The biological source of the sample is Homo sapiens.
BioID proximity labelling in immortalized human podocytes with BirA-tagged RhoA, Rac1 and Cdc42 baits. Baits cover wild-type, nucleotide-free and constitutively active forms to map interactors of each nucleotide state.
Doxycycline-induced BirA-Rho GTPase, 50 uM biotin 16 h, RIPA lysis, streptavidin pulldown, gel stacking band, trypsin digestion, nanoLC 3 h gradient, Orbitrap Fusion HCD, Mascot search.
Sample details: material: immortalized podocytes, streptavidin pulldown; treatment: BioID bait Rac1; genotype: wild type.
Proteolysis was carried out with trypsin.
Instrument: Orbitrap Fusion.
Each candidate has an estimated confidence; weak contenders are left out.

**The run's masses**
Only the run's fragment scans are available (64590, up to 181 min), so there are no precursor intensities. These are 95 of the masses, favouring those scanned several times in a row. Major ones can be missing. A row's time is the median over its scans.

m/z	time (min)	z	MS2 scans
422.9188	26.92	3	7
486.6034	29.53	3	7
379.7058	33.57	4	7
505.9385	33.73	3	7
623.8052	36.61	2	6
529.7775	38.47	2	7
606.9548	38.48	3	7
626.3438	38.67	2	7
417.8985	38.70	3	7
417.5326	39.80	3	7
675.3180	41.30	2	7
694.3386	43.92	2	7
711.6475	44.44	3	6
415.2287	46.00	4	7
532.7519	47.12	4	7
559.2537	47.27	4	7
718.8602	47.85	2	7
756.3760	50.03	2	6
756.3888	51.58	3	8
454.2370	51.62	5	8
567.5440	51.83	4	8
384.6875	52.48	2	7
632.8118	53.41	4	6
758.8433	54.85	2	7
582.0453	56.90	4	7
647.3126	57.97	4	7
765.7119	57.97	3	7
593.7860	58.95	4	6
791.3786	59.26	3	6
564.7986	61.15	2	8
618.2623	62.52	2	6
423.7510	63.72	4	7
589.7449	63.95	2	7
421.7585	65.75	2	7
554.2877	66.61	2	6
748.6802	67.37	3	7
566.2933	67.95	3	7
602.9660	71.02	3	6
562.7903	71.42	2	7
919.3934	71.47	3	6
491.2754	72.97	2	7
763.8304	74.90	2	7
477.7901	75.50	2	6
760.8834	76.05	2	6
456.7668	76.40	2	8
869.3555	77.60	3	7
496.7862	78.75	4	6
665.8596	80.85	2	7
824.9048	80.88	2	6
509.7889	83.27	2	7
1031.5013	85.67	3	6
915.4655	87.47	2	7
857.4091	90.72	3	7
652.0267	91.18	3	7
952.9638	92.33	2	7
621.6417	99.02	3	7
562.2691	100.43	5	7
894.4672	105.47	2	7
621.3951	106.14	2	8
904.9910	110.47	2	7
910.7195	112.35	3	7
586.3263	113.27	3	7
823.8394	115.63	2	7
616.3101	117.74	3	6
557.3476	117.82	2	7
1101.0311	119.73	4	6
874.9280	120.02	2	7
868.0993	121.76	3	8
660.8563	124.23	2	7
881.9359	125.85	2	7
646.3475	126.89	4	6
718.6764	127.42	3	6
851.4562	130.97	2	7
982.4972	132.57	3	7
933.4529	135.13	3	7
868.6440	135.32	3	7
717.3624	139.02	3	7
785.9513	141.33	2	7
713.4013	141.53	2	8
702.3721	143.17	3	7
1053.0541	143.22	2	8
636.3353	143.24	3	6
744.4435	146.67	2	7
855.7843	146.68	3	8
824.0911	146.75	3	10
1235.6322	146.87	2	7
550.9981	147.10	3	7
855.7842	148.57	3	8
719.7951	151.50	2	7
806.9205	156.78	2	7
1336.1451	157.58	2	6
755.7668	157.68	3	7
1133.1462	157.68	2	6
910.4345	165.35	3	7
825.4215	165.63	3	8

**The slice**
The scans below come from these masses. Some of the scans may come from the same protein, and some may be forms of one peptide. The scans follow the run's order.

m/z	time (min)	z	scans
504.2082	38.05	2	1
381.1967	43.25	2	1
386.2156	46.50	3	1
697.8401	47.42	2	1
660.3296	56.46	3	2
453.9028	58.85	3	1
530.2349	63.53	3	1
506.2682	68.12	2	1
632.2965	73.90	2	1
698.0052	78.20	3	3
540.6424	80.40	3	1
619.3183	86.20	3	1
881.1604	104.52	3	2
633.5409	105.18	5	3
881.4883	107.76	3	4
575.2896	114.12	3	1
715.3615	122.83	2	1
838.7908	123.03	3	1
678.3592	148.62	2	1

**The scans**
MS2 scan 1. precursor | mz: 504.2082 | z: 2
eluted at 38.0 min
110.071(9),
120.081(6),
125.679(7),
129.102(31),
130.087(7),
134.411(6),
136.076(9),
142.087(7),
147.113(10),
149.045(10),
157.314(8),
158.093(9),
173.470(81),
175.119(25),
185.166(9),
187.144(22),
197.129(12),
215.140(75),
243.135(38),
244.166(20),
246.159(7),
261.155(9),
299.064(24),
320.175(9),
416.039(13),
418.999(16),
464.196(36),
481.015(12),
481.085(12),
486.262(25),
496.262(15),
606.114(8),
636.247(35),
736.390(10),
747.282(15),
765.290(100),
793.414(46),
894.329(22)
Sequence: LEEGDGC(cm)AR 99%
Labelled peaks: 158.093 y1-NH3; 175.119 y1; 215.140 a2; 243.135 b2; 246.159 y2; 464.196 y4; 636.247 y6; 747.282 y7-H2O; 765.290 y7; 894.329 y8

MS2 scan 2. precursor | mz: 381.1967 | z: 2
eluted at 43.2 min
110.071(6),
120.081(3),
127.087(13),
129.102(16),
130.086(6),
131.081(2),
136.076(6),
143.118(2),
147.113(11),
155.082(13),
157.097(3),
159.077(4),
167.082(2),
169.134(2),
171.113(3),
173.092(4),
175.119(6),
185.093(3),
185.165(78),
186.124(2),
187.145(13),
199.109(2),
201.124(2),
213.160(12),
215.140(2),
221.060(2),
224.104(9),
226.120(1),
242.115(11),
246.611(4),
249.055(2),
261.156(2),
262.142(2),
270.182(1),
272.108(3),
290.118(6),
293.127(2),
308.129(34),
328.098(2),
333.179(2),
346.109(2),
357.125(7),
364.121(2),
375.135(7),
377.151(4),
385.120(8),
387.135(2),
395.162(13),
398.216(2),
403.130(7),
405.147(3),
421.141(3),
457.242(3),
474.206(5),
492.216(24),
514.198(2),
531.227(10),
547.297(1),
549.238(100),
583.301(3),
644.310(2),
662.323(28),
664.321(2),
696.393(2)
Sequence: VLGPSC(cm)K 99%
Labelled peaks: 127.087 internal GP-CO; 129.102 y1-H2O; 130.086 y1-NH3; 143.118 internal LG-CO; 147.113 y1; 155.082 internal GP; 157.097 internal PS-CO; 167.082 internal PS-H2O; 171.113 internal LG; 185.093 internal PS; 185.165 a2; 213.160 b2; 221.060 internal SC(cm)-CO; 224.104 internal GPS-H2O; 242.115 internal GPS; 246.611 y4²⁺; 249.055 internal SC(cm); 270.182 b3; 290.118 y2-H2O; 308.129 y2; 328.098 internal PSC(cm)-H2O; 346.109 internal PSC(cm); 377.151 y3-H2O; 395.162 y3; 403.130 internal GPSC(cm); 474.206 y4-H2O; 492.216 y4; 531.227 y5-H2O; 549.238 y5; 644.310 y6-H2O; 662.323 y6

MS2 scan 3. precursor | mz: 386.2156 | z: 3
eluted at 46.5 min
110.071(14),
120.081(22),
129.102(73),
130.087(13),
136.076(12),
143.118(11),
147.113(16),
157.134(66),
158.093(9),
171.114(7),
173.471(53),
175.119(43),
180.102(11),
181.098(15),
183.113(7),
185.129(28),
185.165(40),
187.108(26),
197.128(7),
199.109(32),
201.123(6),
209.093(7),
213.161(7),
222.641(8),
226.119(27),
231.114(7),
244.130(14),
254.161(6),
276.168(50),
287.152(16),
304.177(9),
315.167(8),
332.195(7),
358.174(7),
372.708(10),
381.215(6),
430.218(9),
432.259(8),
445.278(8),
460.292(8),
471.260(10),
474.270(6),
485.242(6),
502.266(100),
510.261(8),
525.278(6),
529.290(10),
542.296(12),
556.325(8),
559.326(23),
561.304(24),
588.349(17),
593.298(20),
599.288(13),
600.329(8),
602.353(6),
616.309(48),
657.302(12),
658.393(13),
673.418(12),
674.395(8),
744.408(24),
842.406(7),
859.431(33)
Sequence: IALDKNPETR 99%
Labelled peaks: 157.134 a2; 158.093 y1-NH3; 175.119 y1; 185.129 b2; 276.168 y2; 358.174 internal DKN; 372.708 y6²⁺; 430.218 y7²⁺; 471.260 internal LDKN; 485.242 y4-NH3; 502.266 y4; 599.288 y5-NH3; 616.309 y5; 744.408 y6; 842.406 y7-NH3; 859.431 y7

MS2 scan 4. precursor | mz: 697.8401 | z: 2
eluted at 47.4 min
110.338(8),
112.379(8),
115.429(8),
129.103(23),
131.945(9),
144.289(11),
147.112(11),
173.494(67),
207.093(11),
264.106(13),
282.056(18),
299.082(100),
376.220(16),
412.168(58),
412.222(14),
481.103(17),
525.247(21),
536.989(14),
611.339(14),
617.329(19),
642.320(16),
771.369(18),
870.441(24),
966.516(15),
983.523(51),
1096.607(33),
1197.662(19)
Sequence: C(cm)HLLVEHETQK 99%
Labelled peaks: 129.103 y1-H2O; 147.112 y1; 299.082 b2; 376.220 y3; 412.168 b3; 525.247 b4; 617.329 y10²⁺; 642.320 y5; 771.369 y6; 870.441 y7; 983.523 y8; 1096.607 y9

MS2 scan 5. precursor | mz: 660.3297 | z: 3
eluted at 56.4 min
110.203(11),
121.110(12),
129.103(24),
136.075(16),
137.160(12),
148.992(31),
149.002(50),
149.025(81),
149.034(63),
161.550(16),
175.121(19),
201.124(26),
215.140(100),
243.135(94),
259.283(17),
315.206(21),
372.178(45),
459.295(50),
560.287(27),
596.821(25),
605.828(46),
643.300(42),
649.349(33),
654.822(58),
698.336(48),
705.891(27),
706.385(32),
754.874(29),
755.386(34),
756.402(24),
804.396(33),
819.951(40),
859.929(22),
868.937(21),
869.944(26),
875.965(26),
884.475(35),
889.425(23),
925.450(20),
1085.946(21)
Sequence: IEEVLSPEGSPSKS(ph)PSKK 55%; IEEVLSPEGS(ph)PSKSPSKK 15%; IEEVLSPEGSPS(ph)KSPSKK 15%
The site of the modification is ambiguous.
Labelled peaks (top candidate): 129.103 y1-H2O; 201.124 internal LS; 215.140 a2; 243.135 b2; 372.178 b3; 459.295 y4; 605.828 y12-H3PO4²⁺; 649.349 y13-H3PO4²⁺; 654.822 y12²⁺; 698.336 y13²⁺; 705.891 y14-H3PO4²⁺; 754.874 y14²⁺; 804.396 y15²⁺; 819.951 y16-H3PO4²⁺; 859.929 y16-H2O²⁺; 868.937 y16²⁺; 884.475 y17-H3PO4²⁺

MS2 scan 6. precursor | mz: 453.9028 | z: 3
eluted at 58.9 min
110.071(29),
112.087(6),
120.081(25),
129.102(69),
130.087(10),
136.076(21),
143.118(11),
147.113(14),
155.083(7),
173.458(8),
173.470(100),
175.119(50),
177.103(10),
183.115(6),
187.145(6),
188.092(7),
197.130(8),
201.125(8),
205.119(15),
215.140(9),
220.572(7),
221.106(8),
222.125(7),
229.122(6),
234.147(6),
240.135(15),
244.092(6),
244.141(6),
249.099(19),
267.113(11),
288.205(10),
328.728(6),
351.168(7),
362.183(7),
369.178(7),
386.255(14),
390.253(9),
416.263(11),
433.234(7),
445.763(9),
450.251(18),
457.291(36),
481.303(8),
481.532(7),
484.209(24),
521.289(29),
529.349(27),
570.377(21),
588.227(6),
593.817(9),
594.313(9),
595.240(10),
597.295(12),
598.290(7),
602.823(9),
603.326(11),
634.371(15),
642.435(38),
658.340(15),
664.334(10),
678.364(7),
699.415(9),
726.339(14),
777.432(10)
Sequence: (pyro)-QKEDLELAM(ox)KR 99%
Labelled peaks: 112.087 immonium R-NH3; 175.119 y1; 222.125 b2-H2O; 240.135 b2; 351.168 b3-H2O; 369.178 b3; 386.255 y3-CH4SO; 450.251 y3; 457.291 y4-CH4SO; 484.209 b4; 521.289 y4; 570.377 y5-CH4SO; 597.295 b5; 634.371 y5; 699.415 y6-CH4SO; 726.339 b6

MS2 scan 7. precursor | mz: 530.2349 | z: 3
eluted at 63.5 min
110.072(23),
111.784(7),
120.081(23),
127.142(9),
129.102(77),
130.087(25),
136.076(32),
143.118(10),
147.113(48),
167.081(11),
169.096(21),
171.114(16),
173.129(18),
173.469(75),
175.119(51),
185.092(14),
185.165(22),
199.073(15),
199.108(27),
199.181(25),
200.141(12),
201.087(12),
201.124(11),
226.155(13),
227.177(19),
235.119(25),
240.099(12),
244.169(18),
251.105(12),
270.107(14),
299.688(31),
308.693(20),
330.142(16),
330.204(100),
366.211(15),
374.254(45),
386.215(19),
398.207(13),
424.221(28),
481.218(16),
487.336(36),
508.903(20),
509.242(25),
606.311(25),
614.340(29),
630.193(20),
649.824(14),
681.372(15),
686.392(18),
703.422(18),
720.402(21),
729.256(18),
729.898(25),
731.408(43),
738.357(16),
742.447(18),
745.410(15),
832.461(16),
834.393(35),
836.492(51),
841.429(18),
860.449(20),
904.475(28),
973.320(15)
Sequence: DDM(ox)HDVEDELAKR 99%
Labelled peaks: 110.072 immonium H; 175.119 y1; 244.169 y4²⁺; 299.688 y5-H2O²⁺; 308.693 y5²⁺; 366.211 y6²⁺; 374.254 y3; 487.336 y4; 508.903 precursor-CH4SO³⁺; 509.242 precursor-CH4SO³⁺ M+1; 606.311 y10²⁺; 630.193 b5; 729.256 b6; 731.408 y6; 860.449 y7; 973.320 b8

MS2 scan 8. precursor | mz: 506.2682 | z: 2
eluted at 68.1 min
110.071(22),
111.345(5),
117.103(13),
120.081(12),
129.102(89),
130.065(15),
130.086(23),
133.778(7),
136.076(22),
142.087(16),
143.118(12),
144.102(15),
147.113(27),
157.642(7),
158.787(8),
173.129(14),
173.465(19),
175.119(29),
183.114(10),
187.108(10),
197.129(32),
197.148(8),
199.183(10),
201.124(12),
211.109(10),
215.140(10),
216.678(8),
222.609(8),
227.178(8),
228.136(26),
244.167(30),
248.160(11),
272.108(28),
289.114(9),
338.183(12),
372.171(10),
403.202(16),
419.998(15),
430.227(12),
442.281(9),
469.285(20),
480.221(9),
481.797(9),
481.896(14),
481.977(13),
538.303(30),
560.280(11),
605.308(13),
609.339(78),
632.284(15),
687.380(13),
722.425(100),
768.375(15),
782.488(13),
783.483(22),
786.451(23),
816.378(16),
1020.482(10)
Sequence: C(cm)KLASLYR 98%
Labelled peaks: 136.076 immonium Y; 175.119 y1; 272.108 b2-H2O; 338.183 y2; 403.202 b3; 538.303 y4; 609.339 y5; 722.425 y6

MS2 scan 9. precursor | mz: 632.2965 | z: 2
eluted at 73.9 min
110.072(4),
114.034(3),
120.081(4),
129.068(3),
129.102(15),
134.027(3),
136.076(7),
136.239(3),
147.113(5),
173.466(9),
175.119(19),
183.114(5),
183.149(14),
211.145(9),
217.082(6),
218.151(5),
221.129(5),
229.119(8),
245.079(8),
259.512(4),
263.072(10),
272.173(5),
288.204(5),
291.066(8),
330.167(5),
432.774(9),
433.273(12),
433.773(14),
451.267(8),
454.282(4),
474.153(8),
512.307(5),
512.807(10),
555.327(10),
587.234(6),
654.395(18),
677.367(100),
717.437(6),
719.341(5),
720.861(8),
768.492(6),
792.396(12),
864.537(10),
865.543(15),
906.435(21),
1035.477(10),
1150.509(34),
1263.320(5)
Sequence: IN(deam)ENDPEYIR 99%
Labelled peaks: 136.076 immonium Y; 175.119 y1; 217.082 internal N(deam)E-CO; 229.119 b2; 245.079 internal N(deam)E; 288.204 y2; 330.167 a3; 451.267 y3; 587.234 b5; 677.367 y5; 792.396 y6; 906.435 y7; 1035.477 y8; 1150.509 y9

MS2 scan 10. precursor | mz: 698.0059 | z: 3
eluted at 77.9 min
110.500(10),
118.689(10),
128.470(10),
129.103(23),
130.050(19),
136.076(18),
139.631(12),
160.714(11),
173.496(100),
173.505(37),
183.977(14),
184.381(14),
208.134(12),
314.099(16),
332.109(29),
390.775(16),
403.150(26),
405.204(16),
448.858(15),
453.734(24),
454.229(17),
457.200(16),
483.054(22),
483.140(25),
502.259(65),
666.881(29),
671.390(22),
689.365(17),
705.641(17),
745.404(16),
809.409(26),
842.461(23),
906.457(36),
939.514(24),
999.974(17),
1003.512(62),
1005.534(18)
Sequence: (ac)-SSDASQGVITTPPPPSM(ox)PHK 90%
Labelled peaks: 129.103 y1-H2O; 130.050 b1; 314.099 b3-H2O; 332.109 b3; 403.150 b4; 405.204 y7²⁺; 453.734 y8²⁺; 502.259 y9²⁺; 745.404 y7-CH4SO; 809.409 y7; 842.461 y8-CH4SO; 906.457 y8; 939.514 y9-CH4SO; 1003.512 y9

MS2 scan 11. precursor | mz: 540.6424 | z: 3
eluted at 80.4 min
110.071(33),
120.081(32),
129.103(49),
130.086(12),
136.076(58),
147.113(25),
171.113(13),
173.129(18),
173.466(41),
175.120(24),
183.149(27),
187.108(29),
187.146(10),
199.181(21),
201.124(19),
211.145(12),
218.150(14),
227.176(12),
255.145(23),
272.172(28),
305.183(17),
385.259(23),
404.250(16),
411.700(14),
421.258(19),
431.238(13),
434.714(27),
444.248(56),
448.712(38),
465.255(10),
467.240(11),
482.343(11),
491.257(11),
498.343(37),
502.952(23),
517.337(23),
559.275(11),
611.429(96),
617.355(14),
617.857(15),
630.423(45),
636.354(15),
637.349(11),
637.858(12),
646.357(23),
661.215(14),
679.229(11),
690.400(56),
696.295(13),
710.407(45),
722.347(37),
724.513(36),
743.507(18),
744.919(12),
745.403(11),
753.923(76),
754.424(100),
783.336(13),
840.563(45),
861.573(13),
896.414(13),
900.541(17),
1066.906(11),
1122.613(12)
Sequence: ISK(cm)EQDHIIIIPR 70%
Labelled peaks: 110.071 immonium H; 173.129 a2; 175.120 y1; 201.124 b2; 255.145 y2-NH3; 272.172 y2; 385.259 y3; 448.712 b7²⁺; 498.343 y4; 502.952 y12³⁺; 611.429 y5; 617.355 y10²⁺; 617.857 y10²⁺ M+1; 710.407 y11²⁺; 724.513 y6; 744.919 y12-H2O²⁺; 745.403 y12-NH3²⁺; 753.923 y12²⁺; 754.424 y12²⁺ M+1; 861.573 y7; 896.414 b7

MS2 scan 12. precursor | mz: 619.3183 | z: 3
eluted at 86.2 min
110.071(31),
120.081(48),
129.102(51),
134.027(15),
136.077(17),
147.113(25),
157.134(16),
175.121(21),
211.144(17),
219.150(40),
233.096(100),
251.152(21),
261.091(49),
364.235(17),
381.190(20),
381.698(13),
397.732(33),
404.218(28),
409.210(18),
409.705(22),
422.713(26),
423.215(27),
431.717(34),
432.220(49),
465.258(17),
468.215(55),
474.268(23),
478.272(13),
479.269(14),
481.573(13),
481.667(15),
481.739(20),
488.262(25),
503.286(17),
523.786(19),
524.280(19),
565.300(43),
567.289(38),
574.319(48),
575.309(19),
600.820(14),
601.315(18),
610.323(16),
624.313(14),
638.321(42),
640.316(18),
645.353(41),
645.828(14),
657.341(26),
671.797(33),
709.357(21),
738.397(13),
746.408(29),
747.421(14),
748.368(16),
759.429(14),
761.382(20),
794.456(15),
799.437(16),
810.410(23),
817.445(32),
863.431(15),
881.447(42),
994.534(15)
Sequence: C(cm)VIHIHTLATAAVSSM(ox)K 99%
Labelled peaks: 110.071 immonium H; 129.102 y1-H2O; 134.027 a1; 147.113 y1; 233.096 a2; 251.152 internal IH; 261.091 b2; 364.235 internal IHI; 381.190 b6²⁺; 404.218 y4-CH4SO; 422.713 b7-H2O²⁺; 423.215 b7-H2O²⁺ M+1; 431.717 b7²⁺; 432.220 y9-H2O²⁺; 468.215 y4; 488.262 b8²⁺; 503.286 y5-CH4SO; 523.786 b9²⁺; 565.300 b10-H2O²⁺; 567.289 y5; 600.820 b11-H2O²⁺; 624.313 b5; 638.321 y6; 645.353 b12²⁺; 709.357 y7; 738.397 b14²⁺; 746.408 y8-CH4SO; 761.382 b6; 810.410 y8; 817.445 y9-CH4SO; 863.431 y9-H2O; 881.447 y9; 994.534 y10

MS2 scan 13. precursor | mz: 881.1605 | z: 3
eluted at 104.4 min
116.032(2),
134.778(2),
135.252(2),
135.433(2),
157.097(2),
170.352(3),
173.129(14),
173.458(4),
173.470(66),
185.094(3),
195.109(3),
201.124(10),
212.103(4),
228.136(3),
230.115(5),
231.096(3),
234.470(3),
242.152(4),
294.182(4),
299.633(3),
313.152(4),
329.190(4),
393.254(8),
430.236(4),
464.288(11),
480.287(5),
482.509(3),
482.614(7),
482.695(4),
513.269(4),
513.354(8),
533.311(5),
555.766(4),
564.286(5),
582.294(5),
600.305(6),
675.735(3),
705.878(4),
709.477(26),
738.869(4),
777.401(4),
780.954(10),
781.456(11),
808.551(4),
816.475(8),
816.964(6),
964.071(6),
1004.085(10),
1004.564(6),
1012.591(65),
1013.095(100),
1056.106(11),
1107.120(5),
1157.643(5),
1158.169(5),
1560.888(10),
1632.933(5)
Sequence: SLQTTSPPVVAPGNENGLAVPVPLRK 90%
Labelled peaks: 173.129 a2; 201.124 b2; 242.152 internal GLA; 294.182 internal PPV; 329.190 b3; 393.254 internal PPVV; 430.236 b4; 464.288 internal PPVVA; 513.269 b5-H2O; 513.354 y4; 600.305 b6-H2O; 709.477 y6; 780.954 y15²⁺; 781.456 y15²⁺ M+1; 808.551 y7; 816.475 y16²⁺; 964.071 y19²⁺; 1004.085 y20-NH3²⁺; 1012.591 y20²⁺; 1013.095 y20²⁺ M+1; 1056.106 y21²⁺; 1560.888 y15

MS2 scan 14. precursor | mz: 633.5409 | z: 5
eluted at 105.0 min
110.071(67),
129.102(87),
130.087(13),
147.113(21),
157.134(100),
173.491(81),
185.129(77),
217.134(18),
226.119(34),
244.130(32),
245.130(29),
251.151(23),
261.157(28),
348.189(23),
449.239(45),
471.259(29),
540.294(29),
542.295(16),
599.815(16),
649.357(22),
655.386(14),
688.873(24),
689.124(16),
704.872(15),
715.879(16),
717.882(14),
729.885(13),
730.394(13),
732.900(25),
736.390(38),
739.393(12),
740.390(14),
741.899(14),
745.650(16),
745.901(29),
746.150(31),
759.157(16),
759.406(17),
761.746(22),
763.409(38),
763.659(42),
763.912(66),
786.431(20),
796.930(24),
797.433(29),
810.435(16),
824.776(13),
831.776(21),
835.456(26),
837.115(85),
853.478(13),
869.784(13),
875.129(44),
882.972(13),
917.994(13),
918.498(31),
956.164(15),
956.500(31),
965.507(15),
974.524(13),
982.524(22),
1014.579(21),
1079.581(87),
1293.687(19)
Sequence: IALDKNPETRPSAAQLLEHPFVSSITSNK 99%
Labelled peaks: 110.071 immonium H; 129.102 y1-H2O; 130.087 y1-NH3; 147.113 y1; 157.134 a2; 185.129 b2; 217.134 internal PF-CO; 244.130 y2-NH3; 245.130 internal PF; 261.157 y2; 348.189 y3; 449.239 y4; 471.259 internal LDKN; 540.294 y10²⁺; 599.815 y11-H2O²⁺; 649.357 y6; 655.386 b6; 688.873 b13-NH3²⁺; 729.885 y13²⁺; 732.900 b14²⁺; 736.390 y7; 761.746 y21³⁺; 786.431 y14²⁺; 796.930 b15²⁺; 797.433 b15²⁺ M+1; 835.456 y8; 837.115 y23³⁺; 853.478 b16²⁺; 875.129 y24³⁺; 956.164 y26³⁺; 956.500 y18-NH3²⁺; 965.507 b9-NH3; 974.524 b18²⁺; 982.524 b9; 1079.581 y10

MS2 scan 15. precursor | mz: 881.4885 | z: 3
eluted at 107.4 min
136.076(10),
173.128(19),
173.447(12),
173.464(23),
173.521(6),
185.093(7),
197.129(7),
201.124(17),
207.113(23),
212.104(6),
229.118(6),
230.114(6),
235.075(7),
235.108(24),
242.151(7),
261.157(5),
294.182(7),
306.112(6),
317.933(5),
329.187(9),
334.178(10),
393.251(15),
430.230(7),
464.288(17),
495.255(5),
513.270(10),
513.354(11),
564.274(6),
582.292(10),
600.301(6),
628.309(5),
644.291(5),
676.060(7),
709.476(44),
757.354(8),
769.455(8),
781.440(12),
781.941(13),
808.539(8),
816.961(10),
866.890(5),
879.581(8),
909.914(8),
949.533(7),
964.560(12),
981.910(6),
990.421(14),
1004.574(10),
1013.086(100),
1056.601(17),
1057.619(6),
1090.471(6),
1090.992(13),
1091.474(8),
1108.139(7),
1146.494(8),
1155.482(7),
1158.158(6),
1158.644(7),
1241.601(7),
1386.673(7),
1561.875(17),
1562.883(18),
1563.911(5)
Against scan 13, the neutral mass is about 0.98 Da heavier. The peaks in common include scan 13's b2, b3, b4, y4, y6 and y7. Shifted by that mass, divided by the ion's charge: that scan's y15 to 1561.875, y15²⁺ to 781.440, y16²⁺ to 816.961, y19²⁺ to 964.560, y20²⁺ to 1013.086.
Sequence: SLQTTSPPVVAPGNEN(deam)GLAVPVPLRK 70%; SLQTTSPPVVAPGN(deam)ENGLAVPVPLRK 20%
The site of the modification is ambiguous.
Labelled peaks (top candidate): 173.128 a2; 185.093 internal SP; 197.129 internal PV; 201.124 b2; 212.104 internal QT-H2O; 230.114 internal QT; 242.151 internal LQ; 294.182 internal PPV; 329.187 b3; 393.251 internal PPVV; 430.230 b4; 464.288 internal PPVVA; 513.270 b5-H2O; 513.354 y4; 600.301 b6-H2O; 709.476 y6; 781.440 y15²⁺; 781.941 y15²⁺ M+1; 808.539 y7; 816.961 y16²⁺; 879.581 y8; 964.560 y19²⁺; 1004.574 y20-NH3²⁺; 1013.086 y20²⁺; 1056.601 y21²⁺; 1561.875 y15; 1562.883 y15 M+1

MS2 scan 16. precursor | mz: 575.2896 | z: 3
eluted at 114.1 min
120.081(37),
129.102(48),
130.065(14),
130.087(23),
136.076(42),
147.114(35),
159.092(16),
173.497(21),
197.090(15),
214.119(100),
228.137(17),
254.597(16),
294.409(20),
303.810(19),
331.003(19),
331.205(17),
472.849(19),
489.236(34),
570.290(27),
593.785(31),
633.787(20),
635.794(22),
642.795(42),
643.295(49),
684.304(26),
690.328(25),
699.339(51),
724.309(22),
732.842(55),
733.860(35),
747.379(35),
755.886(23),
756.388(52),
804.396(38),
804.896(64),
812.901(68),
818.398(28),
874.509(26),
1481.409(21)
Sequence: VNIIGEVVDQGSTNLK, carrying a calcium ion in place of two protons (+37.947 Da) at an undetermined site 40%
Labelled peaks: 129.102 y1-H2O; 130.087 y1-NH3; 147.114 y1; 197.090 b2-NH3; 214.119 b2; 633.787 y12-H2O²⁺; 642.795 y12²⁺; 643.295 y12²⁺ M+1; 690.328 y13-H2O²⁺; 699.339 y13²⁺; 755.886 y14²⁺; 804.396 y15-NH3²⁺; 804.896 y15-NH3²⁺ M+1; 812.901 y15²⁺

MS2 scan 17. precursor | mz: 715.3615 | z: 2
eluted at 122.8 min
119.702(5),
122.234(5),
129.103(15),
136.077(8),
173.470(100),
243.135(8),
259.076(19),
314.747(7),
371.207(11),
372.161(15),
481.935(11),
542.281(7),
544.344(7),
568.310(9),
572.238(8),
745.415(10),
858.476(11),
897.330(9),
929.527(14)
Sequence: (pyro)-QM(ox)LEALNFLHSK 90%
Labelled peaks: 129.103 y1-H2O; 259.076 b2; 371.207 y3; 372.161 b3; 572.238 b5; 745.415 y6; 858.476 y7; 929.527 y8

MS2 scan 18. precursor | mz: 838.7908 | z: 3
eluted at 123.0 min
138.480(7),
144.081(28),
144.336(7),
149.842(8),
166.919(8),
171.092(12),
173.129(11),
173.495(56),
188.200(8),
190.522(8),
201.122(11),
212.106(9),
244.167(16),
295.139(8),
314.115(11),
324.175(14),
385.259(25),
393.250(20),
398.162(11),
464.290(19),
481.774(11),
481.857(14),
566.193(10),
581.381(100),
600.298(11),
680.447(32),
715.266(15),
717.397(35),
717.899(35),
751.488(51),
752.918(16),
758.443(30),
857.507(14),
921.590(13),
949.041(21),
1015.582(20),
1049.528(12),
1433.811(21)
Relative to scan 13, the neutral mass is about 127.11 Da lighter. The peaks in common include scan 13's b2. Shifted by that mass, divided by the ion's charge: scan 13's y15²⁺ to 717.397 (y14²⁺ here), y16²⁺ to 752.918 (y15²⁺ here), y20²⁺ to 949.041 (y19²⁺ here).
Sequence: SLQTTSPPVVAPGNEN(deam)GLAVPVPLR 65%; SLQTTSPPVVAPGN(deam)ENGLAVPVPLR 20%
The site of the modification is ambiguous.
Labelled peaks (top candidate): 173.129 a2; 201.122 b2; 385.259 y3; 393.250 internal PPVV; 464.290 internal PPVVA; 581.381 y5; 600.298 b6-H2O; 680.447 y6; 717.397 y14²⁺; 717.899 y14²⁺ M+1; 751.488 y7; 752.918 y15²⁺; 921.590 y9; 949.041 y19²⁺; 1433.811 y14

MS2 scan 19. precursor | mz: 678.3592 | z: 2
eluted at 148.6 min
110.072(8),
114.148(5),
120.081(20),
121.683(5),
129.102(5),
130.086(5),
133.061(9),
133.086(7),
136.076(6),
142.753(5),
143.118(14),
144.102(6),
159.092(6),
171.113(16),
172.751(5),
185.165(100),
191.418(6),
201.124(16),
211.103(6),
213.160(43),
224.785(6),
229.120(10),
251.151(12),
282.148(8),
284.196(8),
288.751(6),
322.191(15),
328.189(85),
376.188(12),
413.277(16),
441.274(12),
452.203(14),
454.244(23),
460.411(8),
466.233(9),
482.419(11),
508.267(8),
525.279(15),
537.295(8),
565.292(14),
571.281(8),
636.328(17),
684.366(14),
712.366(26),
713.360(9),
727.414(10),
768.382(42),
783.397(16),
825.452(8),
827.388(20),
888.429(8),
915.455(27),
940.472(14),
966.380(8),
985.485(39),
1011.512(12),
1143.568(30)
Sequence: LVDLFGWAHLAN 99%
Labelled peaks: 110.072 immonium H; 120.081 immonium F; 133.061 y1; 159.092 immonium W; 185.165 a2; 201.124 internal DL-CO; 213.160 b2; 229.120 internal DL; 251.151 internal HL; 322.191 internal AHL; 328.189 b3; 376.188 internal DLF; 413.277 a4; 441.274 b4; 454.244 y4; 508.267 internal WAHL; 525.279 y5; 768.382 y7; 915.455 y8; 1011.512 y9-NH3; 1143.568 y10

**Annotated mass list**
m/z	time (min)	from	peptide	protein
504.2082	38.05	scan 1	LEEGDGC(cm)AR	ADD1 (or a close relative)
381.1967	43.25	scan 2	VLGPSC(cm)K	ADD3
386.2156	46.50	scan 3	IALDKNPETR	STK10
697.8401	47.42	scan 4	C(cm)HLLVEHETQK	STK10 (or a close relative)
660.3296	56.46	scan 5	IEEVLSPEGSPSKS(ph)PSKK (site uncertain)	ADD3
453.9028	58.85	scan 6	(pyro)-QKEDLELAM(ox)KR	STK10
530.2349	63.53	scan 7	DDM(ox)HDVEDELAKR	ADD3
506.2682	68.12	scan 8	C(cm)KLASLYR	ADD3
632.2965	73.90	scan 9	IN(deam)ENDPEYIR	ADD3
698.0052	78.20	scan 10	(ac)-SSDASQGVITTPPPPSM(ox)PHK	ADD3
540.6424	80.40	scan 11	ISK(cm)EQDHIIIIPR (uncertain)	ADD3, if the peptide is right
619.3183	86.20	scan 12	C(cm)VIHIHTLATAAVSSM(ox)K	ADD3
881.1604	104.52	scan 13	SLQTTSPPVVAPGNENGLAVPVPLRK	STK10
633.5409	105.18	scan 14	IALDKNPETRPSAAQLLEHPFVSSITSNK	STK10
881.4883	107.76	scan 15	SLQTTSPPVVAPGNEN(deam)GLAVPVPLRK (site uncertain)	STK10
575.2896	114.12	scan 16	VNIIGEVVDQGSTNLK + a calcium ion in place of two protons (+37.947 Da) (site open) (only a guess)	ADD3, if the peptide is right
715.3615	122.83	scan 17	(pyro)-QM(ox)LEALNFLHSK	STK10
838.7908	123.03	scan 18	SLQTTSPPVVAPGNEN(deam)GLAVPVPLR (site uncertain)	STK10
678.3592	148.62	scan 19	LVDLFGWAHLAN	ADD3

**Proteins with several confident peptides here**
- Scans 2, 5, 7, 8, 9, 10, 12 and 19: 8 peptides of Gamma-adducin (ADD3, Q9UEY8). These scans cover residues 2-21, 28-37, 139-158, 228-244, 281-287, 633-645 and 668-685 of its 706 residues. Scans 11 and 16 may belong here too.
- Scans 3, 4, 6, 13, 14, 15, 17 and 18: 7 peptides of Serine/threonine-protein kinase 10 (STK10, O94804). These scans cover residues 140-151, 273-301, 387-412, 702-712 and 888-898 of its 968 residues. 1 of the peptides could also come from a close relative.